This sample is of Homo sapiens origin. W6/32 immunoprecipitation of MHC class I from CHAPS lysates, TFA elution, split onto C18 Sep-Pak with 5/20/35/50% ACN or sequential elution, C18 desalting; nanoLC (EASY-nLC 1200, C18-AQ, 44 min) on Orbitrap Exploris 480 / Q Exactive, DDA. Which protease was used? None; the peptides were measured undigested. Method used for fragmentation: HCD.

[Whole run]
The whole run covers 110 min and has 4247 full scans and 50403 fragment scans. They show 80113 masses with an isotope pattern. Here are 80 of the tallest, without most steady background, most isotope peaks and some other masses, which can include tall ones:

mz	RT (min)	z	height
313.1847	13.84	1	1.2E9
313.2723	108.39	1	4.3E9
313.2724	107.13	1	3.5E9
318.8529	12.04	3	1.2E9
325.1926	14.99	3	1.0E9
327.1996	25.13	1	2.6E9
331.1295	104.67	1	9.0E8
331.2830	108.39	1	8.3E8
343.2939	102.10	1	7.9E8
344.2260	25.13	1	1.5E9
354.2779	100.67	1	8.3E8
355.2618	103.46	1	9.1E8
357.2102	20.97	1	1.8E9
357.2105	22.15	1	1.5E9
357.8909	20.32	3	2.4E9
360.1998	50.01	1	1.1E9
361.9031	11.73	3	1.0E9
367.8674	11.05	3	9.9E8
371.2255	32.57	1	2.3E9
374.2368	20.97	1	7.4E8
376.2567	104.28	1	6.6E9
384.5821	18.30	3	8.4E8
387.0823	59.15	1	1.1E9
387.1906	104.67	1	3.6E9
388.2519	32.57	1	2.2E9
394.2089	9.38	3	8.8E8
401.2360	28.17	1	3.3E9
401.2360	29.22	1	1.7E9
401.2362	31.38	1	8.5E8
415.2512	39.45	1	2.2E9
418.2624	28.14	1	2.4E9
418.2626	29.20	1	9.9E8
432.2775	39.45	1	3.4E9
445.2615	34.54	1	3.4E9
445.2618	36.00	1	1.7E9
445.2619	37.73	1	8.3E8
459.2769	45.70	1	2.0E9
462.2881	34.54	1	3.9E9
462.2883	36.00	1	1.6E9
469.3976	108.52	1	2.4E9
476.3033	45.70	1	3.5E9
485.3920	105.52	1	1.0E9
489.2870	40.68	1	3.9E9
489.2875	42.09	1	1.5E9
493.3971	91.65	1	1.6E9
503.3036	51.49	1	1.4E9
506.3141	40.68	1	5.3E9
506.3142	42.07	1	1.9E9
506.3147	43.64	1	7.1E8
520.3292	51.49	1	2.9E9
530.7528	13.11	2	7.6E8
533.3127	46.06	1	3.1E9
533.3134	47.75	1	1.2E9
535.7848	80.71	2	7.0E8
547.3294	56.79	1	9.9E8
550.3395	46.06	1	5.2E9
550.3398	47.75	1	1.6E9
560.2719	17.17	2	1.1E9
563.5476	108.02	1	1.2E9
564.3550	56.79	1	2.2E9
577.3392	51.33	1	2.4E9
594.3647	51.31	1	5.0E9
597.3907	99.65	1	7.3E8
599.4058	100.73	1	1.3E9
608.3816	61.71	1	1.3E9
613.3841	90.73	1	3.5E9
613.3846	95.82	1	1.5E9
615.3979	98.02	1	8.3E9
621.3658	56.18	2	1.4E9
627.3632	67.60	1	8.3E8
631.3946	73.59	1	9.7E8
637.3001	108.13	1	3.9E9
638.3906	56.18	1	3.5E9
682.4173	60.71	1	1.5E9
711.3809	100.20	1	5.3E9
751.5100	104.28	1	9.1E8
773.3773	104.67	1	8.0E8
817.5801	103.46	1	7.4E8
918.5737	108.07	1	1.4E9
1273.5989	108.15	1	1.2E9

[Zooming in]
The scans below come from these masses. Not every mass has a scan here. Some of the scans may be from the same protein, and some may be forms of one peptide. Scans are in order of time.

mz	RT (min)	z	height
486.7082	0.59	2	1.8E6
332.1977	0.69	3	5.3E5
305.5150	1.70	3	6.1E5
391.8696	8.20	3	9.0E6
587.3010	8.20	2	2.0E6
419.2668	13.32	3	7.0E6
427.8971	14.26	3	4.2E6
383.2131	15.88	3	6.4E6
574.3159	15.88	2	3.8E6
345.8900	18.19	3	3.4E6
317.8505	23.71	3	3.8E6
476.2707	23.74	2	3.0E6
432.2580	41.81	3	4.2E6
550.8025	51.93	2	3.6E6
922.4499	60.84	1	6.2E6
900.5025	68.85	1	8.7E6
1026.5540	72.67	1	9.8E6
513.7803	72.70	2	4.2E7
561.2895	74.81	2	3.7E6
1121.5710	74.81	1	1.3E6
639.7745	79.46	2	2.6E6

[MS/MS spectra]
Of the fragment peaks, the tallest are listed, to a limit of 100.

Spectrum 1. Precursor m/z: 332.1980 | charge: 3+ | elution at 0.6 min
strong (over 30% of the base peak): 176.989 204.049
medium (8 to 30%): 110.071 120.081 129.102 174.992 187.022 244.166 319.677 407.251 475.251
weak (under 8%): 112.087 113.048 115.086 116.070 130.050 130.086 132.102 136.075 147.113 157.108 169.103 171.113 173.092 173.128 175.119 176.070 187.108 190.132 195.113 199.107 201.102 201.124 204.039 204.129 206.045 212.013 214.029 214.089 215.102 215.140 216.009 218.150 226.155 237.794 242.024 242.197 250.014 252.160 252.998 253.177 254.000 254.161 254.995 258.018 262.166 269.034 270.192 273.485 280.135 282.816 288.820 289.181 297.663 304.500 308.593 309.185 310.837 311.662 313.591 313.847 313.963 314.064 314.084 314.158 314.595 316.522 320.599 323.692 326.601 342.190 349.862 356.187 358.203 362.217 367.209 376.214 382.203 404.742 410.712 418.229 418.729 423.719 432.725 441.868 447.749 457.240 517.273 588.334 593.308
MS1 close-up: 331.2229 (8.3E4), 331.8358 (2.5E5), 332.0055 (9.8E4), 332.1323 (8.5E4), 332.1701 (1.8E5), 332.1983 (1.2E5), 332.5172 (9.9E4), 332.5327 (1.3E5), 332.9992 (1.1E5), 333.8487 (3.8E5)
Ions assigned: y1 at 147.113; y2 at 244.166; y4 at 418.229; y5 at 475.251; y6 at 588.334; b2 at 270.192; b3 at 407.251; b3^2 at 204.129; b5^2 at 289.181; b7^2 at 376.214; y1-18 at 129.102; y1-17 at 130.086; y2-18 at 226.155; y4-17^2 at 201.102; y5-18 at 457.240; b4-17^2 at 252.160; b6-18^2 at 323.692; b7-18^2 at 367.209; a2 at 242.197; immonium H at 110.071; immonium R-17 at 112.087
First choice: RIHLGSSPK
Confidence in the match: high, 99%
Also possible: n/a

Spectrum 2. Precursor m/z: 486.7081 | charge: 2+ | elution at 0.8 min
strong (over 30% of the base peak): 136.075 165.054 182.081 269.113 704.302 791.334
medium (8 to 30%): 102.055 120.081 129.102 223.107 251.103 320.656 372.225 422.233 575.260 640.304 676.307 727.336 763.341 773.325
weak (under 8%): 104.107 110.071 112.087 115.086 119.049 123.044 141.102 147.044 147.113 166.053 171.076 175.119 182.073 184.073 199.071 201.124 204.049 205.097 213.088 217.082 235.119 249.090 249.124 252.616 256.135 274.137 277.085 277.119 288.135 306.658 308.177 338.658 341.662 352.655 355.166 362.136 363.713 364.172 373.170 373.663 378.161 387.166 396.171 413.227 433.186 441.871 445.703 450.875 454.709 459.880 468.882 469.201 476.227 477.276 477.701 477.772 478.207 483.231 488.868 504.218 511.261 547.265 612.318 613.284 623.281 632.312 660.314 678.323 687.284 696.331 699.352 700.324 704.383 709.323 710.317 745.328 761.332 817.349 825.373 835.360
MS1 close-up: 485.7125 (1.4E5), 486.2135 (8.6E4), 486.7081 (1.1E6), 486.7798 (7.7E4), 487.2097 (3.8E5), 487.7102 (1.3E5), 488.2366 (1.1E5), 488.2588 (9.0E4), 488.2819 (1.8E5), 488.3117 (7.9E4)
Ions assigned: y1 at 182.081; y2 at 269.113; y6 at 696.331; y7 at 825.373; b2 at 277.085; b3 at 433.186; b4^2 at 252.616; b5 at 575.260; b5^2 at 288.135; b6 at 704.302; b6^2 at 352.655; b7 at 791.334; b7^2 at 396.171; y2-18 at 251.103; y6-18 at 678.323; b2-64 at 213.088; b5-64 at 511.261; b6-64 at 640.304; b7-64 at 727.336; b7-18 at 773.325; b7-18^2 at 387.166; a2 at 249.090; a5 at 547.265; a6 at 676.307; a7 at 763.341; precursor-64^2 at 454.709; precursor-18^2 at 477.701; int(ES-18) at 199.071; int(ES) at 217.082; immonium E at 102.055; immonium R-17 at 112.087; immonium Y at 136.075
First choice: M[Oxidation]ERAAESY
Confidence in the match: high, 99%
Also possible: n/a

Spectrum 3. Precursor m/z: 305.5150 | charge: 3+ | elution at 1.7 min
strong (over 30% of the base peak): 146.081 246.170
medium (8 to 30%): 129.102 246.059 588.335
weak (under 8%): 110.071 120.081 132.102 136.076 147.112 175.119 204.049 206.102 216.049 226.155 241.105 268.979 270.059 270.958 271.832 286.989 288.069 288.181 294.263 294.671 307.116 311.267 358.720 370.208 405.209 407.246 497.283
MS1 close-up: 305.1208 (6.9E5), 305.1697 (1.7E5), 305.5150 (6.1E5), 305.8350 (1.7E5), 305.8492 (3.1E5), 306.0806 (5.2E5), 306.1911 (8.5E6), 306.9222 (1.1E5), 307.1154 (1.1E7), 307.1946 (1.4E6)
Ions assigned: y1 at 132.102; y6 at 588.335; y6^2 at 294.671; y7^2 at 358.720; y8^2 at 407.246; y8^3 at 271.832
First choice: TPKPGSKSL
Confidence in the match: fairly high, 90%
Also possible: n/a

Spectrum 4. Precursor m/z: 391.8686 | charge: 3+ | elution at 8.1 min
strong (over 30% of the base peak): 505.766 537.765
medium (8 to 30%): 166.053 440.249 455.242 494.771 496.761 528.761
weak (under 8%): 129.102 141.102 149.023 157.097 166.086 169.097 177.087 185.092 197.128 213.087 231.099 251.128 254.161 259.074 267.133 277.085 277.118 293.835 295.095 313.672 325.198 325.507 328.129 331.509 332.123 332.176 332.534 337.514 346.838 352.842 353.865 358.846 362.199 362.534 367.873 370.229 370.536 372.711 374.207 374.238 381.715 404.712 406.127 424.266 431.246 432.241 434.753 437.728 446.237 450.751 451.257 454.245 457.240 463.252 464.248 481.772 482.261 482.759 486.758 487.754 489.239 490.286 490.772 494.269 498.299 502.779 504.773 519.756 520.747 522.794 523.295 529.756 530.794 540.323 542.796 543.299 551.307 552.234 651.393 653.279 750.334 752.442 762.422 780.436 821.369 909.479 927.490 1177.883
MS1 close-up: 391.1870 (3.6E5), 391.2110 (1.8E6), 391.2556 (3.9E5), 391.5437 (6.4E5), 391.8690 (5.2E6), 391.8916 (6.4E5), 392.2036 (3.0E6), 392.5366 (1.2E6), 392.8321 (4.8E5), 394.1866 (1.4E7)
Ions assigned: y1 at 166.053; y2 at 295.095; y4 at 552.234; y5 at 653.279; y6 at 750.334; y7 at 821.369; y8^2 at 489.239; y9^2 at 537.765; y9^3 at 358.846; b2 at 197.128; b4 at 424.266; b9^2 at 504.773; y2-64 at 231.099; y2-18 at 277.085; y3-18 at 406.127; y8-64^2 at 457.240; y9-64^2 at 505.766; y9-18^2 at 528.761; b8-18^2 at 431.246; precursor-64^3 at 370.536; int(PRA) at 325.198; int(PRAPT) at 523.295; int(PRAPTK) at 651.393
First choice: VPRAPTKEEM[Oxidation]
Confidence in the match: high, 99%
Also possible: n/a

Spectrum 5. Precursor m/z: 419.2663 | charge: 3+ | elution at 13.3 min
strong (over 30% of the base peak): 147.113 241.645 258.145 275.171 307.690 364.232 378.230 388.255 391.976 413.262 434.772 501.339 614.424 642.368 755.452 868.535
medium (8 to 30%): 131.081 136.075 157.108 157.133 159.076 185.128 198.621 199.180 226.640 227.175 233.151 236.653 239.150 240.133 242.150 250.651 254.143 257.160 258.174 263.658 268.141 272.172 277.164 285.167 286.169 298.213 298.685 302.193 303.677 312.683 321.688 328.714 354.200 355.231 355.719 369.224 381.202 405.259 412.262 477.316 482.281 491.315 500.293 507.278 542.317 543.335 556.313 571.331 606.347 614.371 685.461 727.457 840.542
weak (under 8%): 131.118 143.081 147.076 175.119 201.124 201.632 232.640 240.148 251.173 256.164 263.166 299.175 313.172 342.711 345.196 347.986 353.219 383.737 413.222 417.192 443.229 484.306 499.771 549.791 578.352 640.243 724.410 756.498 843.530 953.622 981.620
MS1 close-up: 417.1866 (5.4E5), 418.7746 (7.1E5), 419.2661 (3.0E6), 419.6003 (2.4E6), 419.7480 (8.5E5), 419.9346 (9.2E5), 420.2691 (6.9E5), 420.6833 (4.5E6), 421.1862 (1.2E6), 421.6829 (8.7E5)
Ions assigned: y1 at 147.113; y2 at 275.171; y3 at 388.255; y4 at 501.339; y4^2 at 251.173; y5 at 614.424; y6 at 685.461; y7 at 756.498; y8 at 843.530; b2 at 285.167; b3 at 413.262; b4 at 500.293; b4^2 at 250.651; b5 at 571.331; b5^2 at 286.169; b6 at 642.368; b6^2 at 321.688; b7 at 755.452; b7^2 at 378.230; b8 at 868.535; b8^2 at 434.772; b9 at 981.620; b9^2 at 491.315; y2-18 at 257.160; y2-17 at 258.145; y9-18 at 953.622; y9-18^2 at 477.316; b2-17 at 268.141; b3-17^2 at 198.621; b4-18 at 482.281; b4-18^2 at 241.645; b5-18^2 at 277.164; b6-18^2 at 312.683; b6-17^2 at 313.172; b7-18^2 at 369.224; a5 at 543.335; a6 at 614.371; a7 at 727.457; a8 at 840.542; int(SA-28) at 131.081; int(AA) at 143.081; int(AL-28) at 157.133; int(SA) at 159.076; int(AL) at 185.128; int(LI-28) at 199.180; int(LI) at 227.175; int(IQ) at 242.150; int(AAL) at 256.164; int(ALI) at 298.213; int(IIQ) at 355.231
First choice: RQKSAALIIQK
Confidence in the match: high, 99%
Also possible: n/a

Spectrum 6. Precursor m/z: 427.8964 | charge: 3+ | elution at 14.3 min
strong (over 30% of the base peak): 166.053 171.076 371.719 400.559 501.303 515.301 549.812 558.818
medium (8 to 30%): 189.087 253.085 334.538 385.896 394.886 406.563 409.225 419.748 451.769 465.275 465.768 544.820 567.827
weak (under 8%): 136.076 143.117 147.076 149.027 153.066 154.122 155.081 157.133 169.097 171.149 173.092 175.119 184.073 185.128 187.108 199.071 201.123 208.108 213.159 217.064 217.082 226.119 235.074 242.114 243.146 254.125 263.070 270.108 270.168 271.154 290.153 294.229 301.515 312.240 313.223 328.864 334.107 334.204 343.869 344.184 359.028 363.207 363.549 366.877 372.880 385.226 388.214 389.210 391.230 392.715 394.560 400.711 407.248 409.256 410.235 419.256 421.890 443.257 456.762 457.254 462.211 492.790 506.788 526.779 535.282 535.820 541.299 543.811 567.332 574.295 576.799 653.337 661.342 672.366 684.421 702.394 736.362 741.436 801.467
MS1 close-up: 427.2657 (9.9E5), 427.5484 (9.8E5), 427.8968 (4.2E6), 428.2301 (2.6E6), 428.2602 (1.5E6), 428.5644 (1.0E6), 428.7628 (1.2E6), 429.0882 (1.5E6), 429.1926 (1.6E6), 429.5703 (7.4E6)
Ions assigned: y1 at 166.053; y2 at 253.085; y6 at 736.362; b2 at 271.154; b5 at 661.342; b6^2 at 409.225; b7^2 at 465.768; b8^2 at 515.301; b9^2 at 558.818; y2-64 at 189.087; y2-18 at 235.074; y6-64 at 672.366; b2-17 at 254.125; b6-17^2 at 400.711; b7-18^2 at 456.762; b7-17^2 at 457.254; b8-17^2 at 506.788; b9-18^2 at 549.812; precursor-64^3 at 406.563; precursor-18^3 at 421.890
First choice: NRFKDRIVSM[Oxidation]
Confidence in the match: high, 99%
Also possible: n/a

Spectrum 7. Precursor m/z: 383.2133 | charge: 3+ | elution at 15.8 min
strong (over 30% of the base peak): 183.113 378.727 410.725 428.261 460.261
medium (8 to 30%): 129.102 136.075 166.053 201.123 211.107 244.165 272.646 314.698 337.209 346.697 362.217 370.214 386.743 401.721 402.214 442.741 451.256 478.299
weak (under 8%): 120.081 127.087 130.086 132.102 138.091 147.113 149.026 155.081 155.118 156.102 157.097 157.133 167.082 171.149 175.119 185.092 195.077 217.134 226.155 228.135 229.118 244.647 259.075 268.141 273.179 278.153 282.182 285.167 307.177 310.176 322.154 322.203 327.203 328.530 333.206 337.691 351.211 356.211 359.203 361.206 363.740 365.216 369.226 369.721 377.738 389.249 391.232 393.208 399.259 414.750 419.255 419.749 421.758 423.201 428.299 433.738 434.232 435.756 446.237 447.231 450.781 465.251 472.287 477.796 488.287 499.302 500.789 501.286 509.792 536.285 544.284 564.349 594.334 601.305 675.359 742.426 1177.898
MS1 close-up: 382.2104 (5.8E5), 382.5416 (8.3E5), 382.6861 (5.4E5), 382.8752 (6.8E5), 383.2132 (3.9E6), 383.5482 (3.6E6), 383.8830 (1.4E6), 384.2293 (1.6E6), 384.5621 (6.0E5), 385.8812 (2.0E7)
Ions assigned: y1 at 166.053; y2 at 322.154; y3 at 423.201; y4 at 536.285; y5^2 at 346.697; y6^2 at 410.725; y7^2 at 460.261; y7^3 at 307.177; y8^2 at 509.792; b2 at 229.118; y3-64 at 359.203; y4-64 at 472.287; y5-17 at 675.359; y5-64^2 at 314.698; y5-18^2 at 337.691; y6-64^2 at 378.727; y6-18^2 at 401.721; y6-17^2 at 402.214; y7-64^2 at 428.261; y7-18^2 at 451.256; y8-64^2 at 477.796; y8-18^2 at 500.789; y8-17^2 at 501.286; b2-18 at 211.107; b3-18 at 310.176; b5-18 at 594.334; a2 at 201.123; int(VQ) at 228.135; int(QR) at 285.167; int(VVQ) at 327.203; int(QRLT) at 499.302
First choice: EVVQRLTRM[Oxidation]
Confidence in the match: high, 99%
Also possible: n/a

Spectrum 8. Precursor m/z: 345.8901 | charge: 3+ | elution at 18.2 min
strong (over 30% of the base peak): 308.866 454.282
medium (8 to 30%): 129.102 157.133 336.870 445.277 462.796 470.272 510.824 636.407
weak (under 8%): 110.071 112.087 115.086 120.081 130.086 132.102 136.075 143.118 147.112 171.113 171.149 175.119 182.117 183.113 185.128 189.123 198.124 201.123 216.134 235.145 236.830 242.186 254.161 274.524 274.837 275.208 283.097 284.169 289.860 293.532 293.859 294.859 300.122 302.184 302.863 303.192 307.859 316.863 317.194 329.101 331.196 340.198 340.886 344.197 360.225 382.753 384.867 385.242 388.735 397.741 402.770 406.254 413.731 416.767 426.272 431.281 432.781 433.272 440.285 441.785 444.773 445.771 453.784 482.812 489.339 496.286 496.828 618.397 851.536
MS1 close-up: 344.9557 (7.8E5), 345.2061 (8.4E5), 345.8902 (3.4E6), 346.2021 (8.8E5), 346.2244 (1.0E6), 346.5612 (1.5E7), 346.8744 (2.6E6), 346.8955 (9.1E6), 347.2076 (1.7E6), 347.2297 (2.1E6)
Ions assigned: y1 at 147.112; y2 at 275.208; y4 at 489.339; y5 at 636.407; y6^2 at 382.753; y7 at 851.536; y7^2 at 426.272; y8^2 at 482.812; b2 at 185.128; b8^2 at 445.277; y1-18 at 129.102; y1-17 at 130.086; y5-18 at 618.397; a2 at 157.133; immonium F at 120.081
First choice: ALSKFTLKK
Confidence in the match: high, 99%
Also possible: n/a

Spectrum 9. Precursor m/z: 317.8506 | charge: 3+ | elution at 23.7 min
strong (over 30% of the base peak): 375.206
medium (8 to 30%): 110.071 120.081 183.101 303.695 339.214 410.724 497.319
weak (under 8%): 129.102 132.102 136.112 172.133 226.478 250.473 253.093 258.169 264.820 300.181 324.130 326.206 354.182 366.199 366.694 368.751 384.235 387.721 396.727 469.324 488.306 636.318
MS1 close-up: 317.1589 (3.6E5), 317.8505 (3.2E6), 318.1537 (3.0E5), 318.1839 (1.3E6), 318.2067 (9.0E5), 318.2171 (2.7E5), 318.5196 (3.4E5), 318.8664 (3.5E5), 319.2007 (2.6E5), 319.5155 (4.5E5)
Ions assigned: y1 at 132.102; b3 at 384.235; b4 at 497.319; b6^2 at 375.206; b7^2 at 410.724; b6-18^2 at 366.199; b6-17^2 at 366.694; a4 at 469.324; int(HD) at 253.093; int(HDA) at 324.130; immonium H at 110.071
First choice: IRNLHDAL
Confidence in the match: high, 98%
Also possible: n/a

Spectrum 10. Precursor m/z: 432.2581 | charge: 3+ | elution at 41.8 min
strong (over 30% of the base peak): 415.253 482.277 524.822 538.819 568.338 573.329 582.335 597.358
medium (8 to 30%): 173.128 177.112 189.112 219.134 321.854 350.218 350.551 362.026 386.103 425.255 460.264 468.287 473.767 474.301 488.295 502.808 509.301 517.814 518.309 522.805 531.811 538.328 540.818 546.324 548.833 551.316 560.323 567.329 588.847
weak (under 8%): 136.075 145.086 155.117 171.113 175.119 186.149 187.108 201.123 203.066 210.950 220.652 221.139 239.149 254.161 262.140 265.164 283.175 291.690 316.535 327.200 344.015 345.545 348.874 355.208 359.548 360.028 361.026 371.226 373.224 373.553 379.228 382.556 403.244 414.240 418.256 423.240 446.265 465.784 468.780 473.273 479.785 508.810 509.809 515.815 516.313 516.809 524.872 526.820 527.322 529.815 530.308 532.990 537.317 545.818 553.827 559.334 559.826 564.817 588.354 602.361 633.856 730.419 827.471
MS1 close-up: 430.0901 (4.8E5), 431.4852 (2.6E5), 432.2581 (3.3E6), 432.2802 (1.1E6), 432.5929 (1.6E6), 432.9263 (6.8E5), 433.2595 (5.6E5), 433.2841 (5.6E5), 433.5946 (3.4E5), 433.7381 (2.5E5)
Ions assigned: y2 at 219.134; y4 at 446.265; y5 at 602.361; y6 at 730.419; y7 at 827.471; y7^2 at 414.240; y9^2 at 548.833; y10^2 at 597.358; b3 at 355.208; b4 at 468.287; b5^2 at 283.175; b7^2 at 425.255; b8^2 at 482.277; b9^2 at 538.819; b10^2 at 582.335; y2-18 at 201.123; y10-18^2 at 588.354; y10-17^2 at 588.847; b8-18^2 at 473.273; b8-17^2 at 473.767; b9-18^2 at 529.815; b9-17^2 at 530.308; b10-18^2 at 573.329; a2 at 171.113; int(PR) at 254.161
First choice: TPRLPQRNLSL
Confidence in the match: high, 99%
Also possible: n/a

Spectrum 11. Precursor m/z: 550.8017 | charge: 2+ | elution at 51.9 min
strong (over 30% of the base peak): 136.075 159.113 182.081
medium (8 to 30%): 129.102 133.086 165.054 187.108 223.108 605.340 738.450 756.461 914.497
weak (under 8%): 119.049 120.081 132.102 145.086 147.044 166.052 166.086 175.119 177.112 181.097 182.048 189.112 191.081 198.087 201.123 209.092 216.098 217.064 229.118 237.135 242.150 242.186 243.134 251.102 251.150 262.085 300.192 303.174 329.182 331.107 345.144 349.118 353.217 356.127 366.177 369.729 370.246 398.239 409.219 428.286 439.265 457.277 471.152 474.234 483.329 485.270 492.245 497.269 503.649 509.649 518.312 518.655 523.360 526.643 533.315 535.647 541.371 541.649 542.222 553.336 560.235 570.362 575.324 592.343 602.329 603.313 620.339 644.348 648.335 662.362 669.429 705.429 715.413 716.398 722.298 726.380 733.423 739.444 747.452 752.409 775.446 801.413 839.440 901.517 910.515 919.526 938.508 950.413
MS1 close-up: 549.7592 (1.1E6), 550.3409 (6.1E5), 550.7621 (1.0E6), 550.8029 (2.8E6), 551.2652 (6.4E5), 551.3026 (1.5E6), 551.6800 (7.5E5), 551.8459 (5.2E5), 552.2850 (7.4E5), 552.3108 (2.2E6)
Ions assigned: y1 at 182.081; y2 at 345.144; y4 at 560.235; y6 at 801.413; y7 at 914.497; b2 at 187.108; b3 at 300.192; b4 at 428.286; b5 at 541.371; b6 at 669.429; b7 at 756.461; b8 at 919.526; y4-18 at 542.222; b5-18 at 523.360; b7-18 at 738.450; b7-18^2 at 369.729; b8-18 at 901.517; a2 at 159.113; int(QS-18) at 198.087; int(QS) at 216.098; int(SY-28) at 223.108; int(IQ) at 242.150; int(IK) at 242.186; int(SY) at 251.102; int(IQS) at 329.182; int(KIQ) at 370.246; int(KIQS) at 457.277; int(IKIQ) at 483.329; int(IQSY) at 492.245; immonium Y at 136.075
First choice: SVIKIQSYY
Confidence in the match: high, 99%
Also possible: n/a

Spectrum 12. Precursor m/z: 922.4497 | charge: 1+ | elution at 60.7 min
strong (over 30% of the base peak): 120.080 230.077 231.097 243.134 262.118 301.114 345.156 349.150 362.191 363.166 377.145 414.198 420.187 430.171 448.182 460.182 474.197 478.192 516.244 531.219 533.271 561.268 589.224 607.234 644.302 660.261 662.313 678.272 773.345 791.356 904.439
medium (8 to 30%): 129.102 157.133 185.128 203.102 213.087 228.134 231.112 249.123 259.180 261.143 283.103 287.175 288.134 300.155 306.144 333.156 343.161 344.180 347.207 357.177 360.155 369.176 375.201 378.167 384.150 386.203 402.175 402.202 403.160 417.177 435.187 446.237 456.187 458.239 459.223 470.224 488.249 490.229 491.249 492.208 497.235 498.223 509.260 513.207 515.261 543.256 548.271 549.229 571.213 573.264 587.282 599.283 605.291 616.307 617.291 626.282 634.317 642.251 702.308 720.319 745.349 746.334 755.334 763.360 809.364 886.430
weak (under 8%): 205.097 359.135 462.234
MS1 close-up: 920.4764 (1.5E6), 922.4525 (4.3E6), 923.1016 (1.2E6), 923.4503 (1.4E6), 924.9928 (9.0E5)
Ions assigned: y2 at 261.143; y3 at 362.191; y4 at 509.260; y8 at 809.364; b2 at 185.128; b3 at 300.155; b4 at 357.177; b5 at 414.198; b6 at 561.268; b7 at 662.313; b8 at 791.356; y2-18 at 243.134; y3-18 at 344.180; y4-18 at 491.249; y5-18 at 548.271; y6-18 at 605.291; y7-18 at 720.319; b6-18 at 543.256; b7-18 at 644.302; b8-18 at 773.345; a2 at 157.133; a5 at 386.203; a6 at 533.271; a7 at 634.317; a8 at 763.360; precursor-18 at 904.439; int(DGG) at 230.077; int(GGF) at 262.118; int(GFT-18) at 288.134; int(ADGG) at 301.114; int(GFT) at 306.144; int(FTE-18) at 360.155; int(GGFT) at 363.166; int(DGGF) at 377.145; int(FTE) at 378.167; int(GFTE) at 435.187; immonium F at 120.080
First choice: IADGGFTEL
Confidence in the match: high, 99%
Also possible: n/a

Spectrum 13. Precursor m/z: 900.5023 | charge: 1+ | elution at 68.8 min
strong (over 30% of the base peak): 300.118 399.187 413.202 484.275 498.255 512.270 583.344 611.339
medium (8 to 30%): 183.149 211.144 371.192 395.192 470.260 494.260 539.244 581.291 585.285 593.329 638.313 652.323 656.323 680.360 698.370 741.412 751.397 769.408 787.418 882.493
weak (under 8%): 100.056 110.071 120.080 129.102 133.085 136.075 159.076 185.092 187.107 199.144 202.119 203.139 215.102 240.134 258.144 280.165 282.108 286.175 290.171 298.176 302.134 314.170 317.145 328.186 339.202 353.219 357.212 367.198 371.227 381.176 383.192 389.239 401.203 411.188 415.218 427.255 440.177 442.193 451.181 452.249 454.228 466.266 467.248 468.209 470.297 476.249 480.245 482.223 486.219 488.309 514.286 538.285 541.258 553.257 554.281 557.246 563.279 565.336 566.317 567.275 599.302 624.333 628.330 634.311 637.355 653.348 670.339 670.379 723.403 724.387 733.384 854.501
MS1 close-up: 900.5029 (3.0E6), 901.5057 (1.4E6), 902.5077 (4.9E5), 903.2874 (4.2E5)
Ions assigned: y2 at 203.139; y3 at 290.171; y4 at 389.239; y5 at 488.309; y8 at 787.418; b2 at 211.144; b3 at 298.176; b4 at 413.202; b5 at 512.270; b6 at 611.339; b7 at 698.370; b8 at 769.408; y4-18 at 371.227; y5-18 at 470.297; b4-18 at 395.192; b5-18 at 494.260; b6-18 at 593.329; b7-18 at 680.360; b8-18 at 751.397; a2 at 183.149; a5 at 484.275; a6 at 583.344; a7 at 670.379; a8 at 741.412; precursor-18 at 882.493; int(VSA-18) at 240.134; int(VSA) at 258.144; int(PSD-18) at 282.108; int(VVS) at 286.175; int(PSD) at 300.118; int(SDV) at 302.134; int(DVV) at 314.170; int(VVSA) at 357.212; int(PSDV) at 399.187; int(SDVV) at 401.203; int(PSDVV) at 498.255; int(PSDVVS) at 585.285
First choice: LPSDVVSAL
Confidence in the match: high, 99%
Also possible: n/a

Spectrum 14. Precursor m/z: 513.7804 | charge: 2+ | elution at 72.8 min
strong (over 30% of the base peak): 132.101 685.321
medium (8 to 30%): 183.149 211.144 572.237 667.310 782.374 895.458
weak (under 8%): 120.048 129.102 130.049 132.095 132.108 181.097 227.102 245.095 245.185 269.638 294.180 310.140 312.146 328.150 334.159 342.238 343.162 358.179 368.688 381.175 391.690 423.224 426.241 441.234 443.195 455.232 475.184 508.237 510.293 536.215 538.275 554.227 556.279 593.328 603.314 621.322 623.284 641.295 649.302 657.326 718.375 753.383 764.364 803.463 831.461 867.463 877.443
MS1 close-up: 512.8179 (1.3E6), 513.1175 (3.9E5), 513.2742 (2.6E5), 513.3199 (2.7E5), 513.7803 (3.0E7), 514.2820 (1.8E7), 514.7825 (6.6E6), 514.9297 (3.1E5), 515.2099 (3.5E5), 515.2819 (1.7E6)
Ions assigned: y1 at 132.101; y2 at 245.185; y3 at 342.238; b2 at 211.144; b3 at 358.179; b4 at 455.232; b5 at 556.279; b6 at 685.321; b7 at 782.374; b8 at 895.458; b3-64 at 294.180; b6-64 at 621.322; b6-18 at 667.310; b7-64 at 718.375; b7-18 at 764.364; b8-64 at 831.461; b8-18 at 877.443; a2 at 183.149; a6 at 657.326; a8 at 867.463; int(EP) at 227.102; int(PM[Oxidation]) at 245.095; int(PTE-18) at 310.140; int(PTE) at 328.150; int(TEPL) at 441.234; int(PM[Oxidation]PT) at 443.195; int(M[Oxidation]PTE) at 475.184; int(PM[Oxidation]PTE) at 572.237
First choice: LPM[Oxidation]PTEPLL
Confidence in the match: fairly high, 95%
Also possible: n/a

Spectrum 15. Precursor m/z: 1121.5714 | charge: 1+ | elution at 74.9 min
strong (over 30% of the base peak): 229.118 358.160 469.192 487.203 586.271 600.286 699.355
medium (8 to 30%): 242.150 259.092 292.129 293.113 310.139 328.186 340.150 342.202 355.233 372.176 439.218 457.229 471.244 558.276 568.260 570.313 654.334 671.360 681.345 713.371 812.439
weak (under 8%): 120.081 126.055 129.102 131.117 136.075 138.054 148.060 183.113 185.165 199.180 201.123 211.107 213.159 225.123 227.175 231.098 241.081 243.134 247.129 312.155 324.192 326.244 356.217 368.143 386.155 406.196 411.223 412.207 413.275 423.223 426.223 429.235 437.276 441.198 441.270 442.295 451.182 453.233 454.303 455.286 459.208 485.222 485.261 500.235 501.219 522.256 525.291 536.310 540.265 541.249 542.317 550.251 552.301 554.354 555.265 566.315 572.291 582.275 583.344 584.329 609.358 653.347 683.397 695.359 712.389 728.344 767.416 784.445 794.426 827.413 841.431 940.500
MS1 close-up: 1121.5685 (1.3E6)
Ions assigned: y2 at 310.139; y3 at 423.223; y4 at 536.310; b2 at 259.092; b3 at 358.160; b4 at 487.203; b5 at 586.271; b6 at 699.355; b7 at 812.439; b8 at 940.500; y2-18 at 292.129; b4-18 at 469.192; b5-18 at 568.260; b6-18 at 681.345; b7-18 at 794.426; a2 at 231.098; a4 at 459.208; a5 at 558.276; a6 at 671.360; a7 at 784.445; int(VI-28) at 185.165; int(IL-28) at 199.180; int(EV-28) at 201.123; int(EV-18) at 211.107; int(VI) at 213.159; int(IL) at 227.175; int(EV) at 229.118; int(LQ) at 242.150; int(EVI-18) at 324.192; int(VIL) at 326.244; int(VEV) at 328.186; int(EVI) at 342.202; int(ILQ) at 355.233; int(VEVI) at 441.270; int(VILQ) at 454.303; int(EVIL) at 455.286; int(EVEV) at 457.229; immonium Y at 136.075
First choice: EEVEVILQY
Confidence in the match: high, 99%
Also possible: n/a

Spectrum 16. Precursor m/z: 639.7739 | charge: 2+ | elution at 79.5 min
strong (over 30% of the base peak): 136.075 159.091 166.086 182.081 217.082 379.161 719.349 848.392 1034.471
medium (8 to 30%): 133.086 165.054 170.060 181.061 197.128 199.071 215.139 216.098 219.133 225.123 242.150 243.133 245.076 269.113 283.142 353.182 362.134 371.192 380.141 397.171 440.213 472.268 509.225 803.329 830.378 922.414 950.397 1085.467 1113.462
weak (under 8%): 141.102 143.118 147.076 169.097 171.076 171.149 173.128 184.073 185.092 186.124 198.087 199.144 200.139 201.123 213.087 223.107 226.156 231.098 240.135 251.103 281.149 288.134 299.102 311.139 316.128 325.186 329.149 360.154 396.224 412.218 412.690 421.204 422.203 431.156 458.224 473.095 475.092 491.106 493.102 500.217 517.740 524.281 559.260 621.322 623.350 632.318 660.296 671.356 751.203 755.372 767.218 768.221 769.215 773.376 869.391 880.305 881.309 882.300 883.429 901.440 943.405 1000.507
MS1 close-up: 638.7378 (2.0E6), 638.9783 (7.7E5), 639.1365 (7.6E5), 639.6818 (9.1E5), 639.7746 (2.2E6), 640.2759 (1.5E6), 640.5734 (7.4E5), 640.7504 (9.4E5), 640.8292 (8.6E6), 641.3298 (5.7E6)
Ions assigned: y1 at 166.086; y2 at 329.149; y4 at 632.318; y5 at 719.349; y6 at 848.392; y7 at 1034.471; y7^2 at 517.740; b2 at 245.076; b3 at 431.156; b6 at 803.329; b7 at 950.397; b8 at 1113.462; y2-18 at 311.139; y6-18 at 830.378; y7-17^2 at 509.225; a2 at 217.082; a8 at 1085.467; int(EW-28) at 288.134; int(EW) at 316.128; int(WESR) at 559.260; immonium Y at 136.075; immonium W at 159.091
First choice: DEWESRFYF
Confidence in the match: high, 99%
Also possible: n/a

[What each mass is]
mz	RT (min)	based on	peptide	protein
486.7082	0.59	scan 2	M[Oxidation]ERAAESY	GTF3C3
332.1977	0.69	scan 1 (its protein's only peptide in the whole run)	RIHLGSSPK	DSN1 (rests on one peptide)
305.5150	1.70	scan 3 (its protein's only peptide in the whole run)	TPKPGSKSL	RIMS3 (rests on one peptide)
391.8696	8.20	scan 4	VPRAPTKEEM[Oxidation]	ASPM
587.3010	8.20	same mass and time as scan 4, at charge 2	VPRAPTKEEM[Oxidation]	ASPM
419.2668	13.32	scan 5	RQKSAALIIQK	ASPM
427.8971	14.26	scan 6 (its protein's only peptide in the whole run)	NRFKDRIVSM[Oxidation]	STAG1 (rests on one peptide)
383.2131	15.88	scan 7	EVVQRLTRM[Oxidation]	NELFB
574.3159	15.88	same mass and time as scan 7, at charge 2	EVVQRLTRM[Oxidation]	NELFB
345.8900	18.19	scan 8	ALSKFTLKK	ASPM
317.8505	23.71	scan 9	IRNLHDAL	ELP3
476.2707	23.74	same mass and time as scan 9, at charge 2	IRNLHDAL	ELP3
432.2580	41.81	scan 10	TPRLPQRNLSL	WIPF1
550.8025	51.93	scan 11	SVIKIQSYY	ASPM
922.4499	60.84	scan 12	IADGGFTEL	CHD4 (or a close relative)
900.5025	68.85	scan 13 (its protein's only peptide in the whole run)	LPSDVVSAL	DENND1B (rests on one peptide)
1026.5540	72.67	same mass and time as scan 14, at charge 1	LPM[Oxidation]PTEPLL	RPAP1
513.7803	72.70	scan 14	LPM[Oxidation]PTEPLL	RPAP1
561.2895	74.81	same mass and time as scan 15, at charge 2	EEVEVILQY	ITGB1
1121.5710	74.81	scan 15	EEVEVILQY	ITGB1
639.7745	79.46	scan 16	DEWESRFYF	WIPF1

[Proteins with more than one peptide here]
- Scans 4, 5, 8 and 11: 4 peptides of Abnormal spindle-like microcephaly-associated protein (ASPM, Q8IZT6). These scans cover residues 742-751, 881-889, 1658-1666 and 3051-3061 of its 3477 residues.
- Scans 10 and 16: 2 peptides of WAS/WASL-interacting protein family member 1 (WIPF1, O43516). These scans cover residues 331-341 and 448-456 of its 503 residues.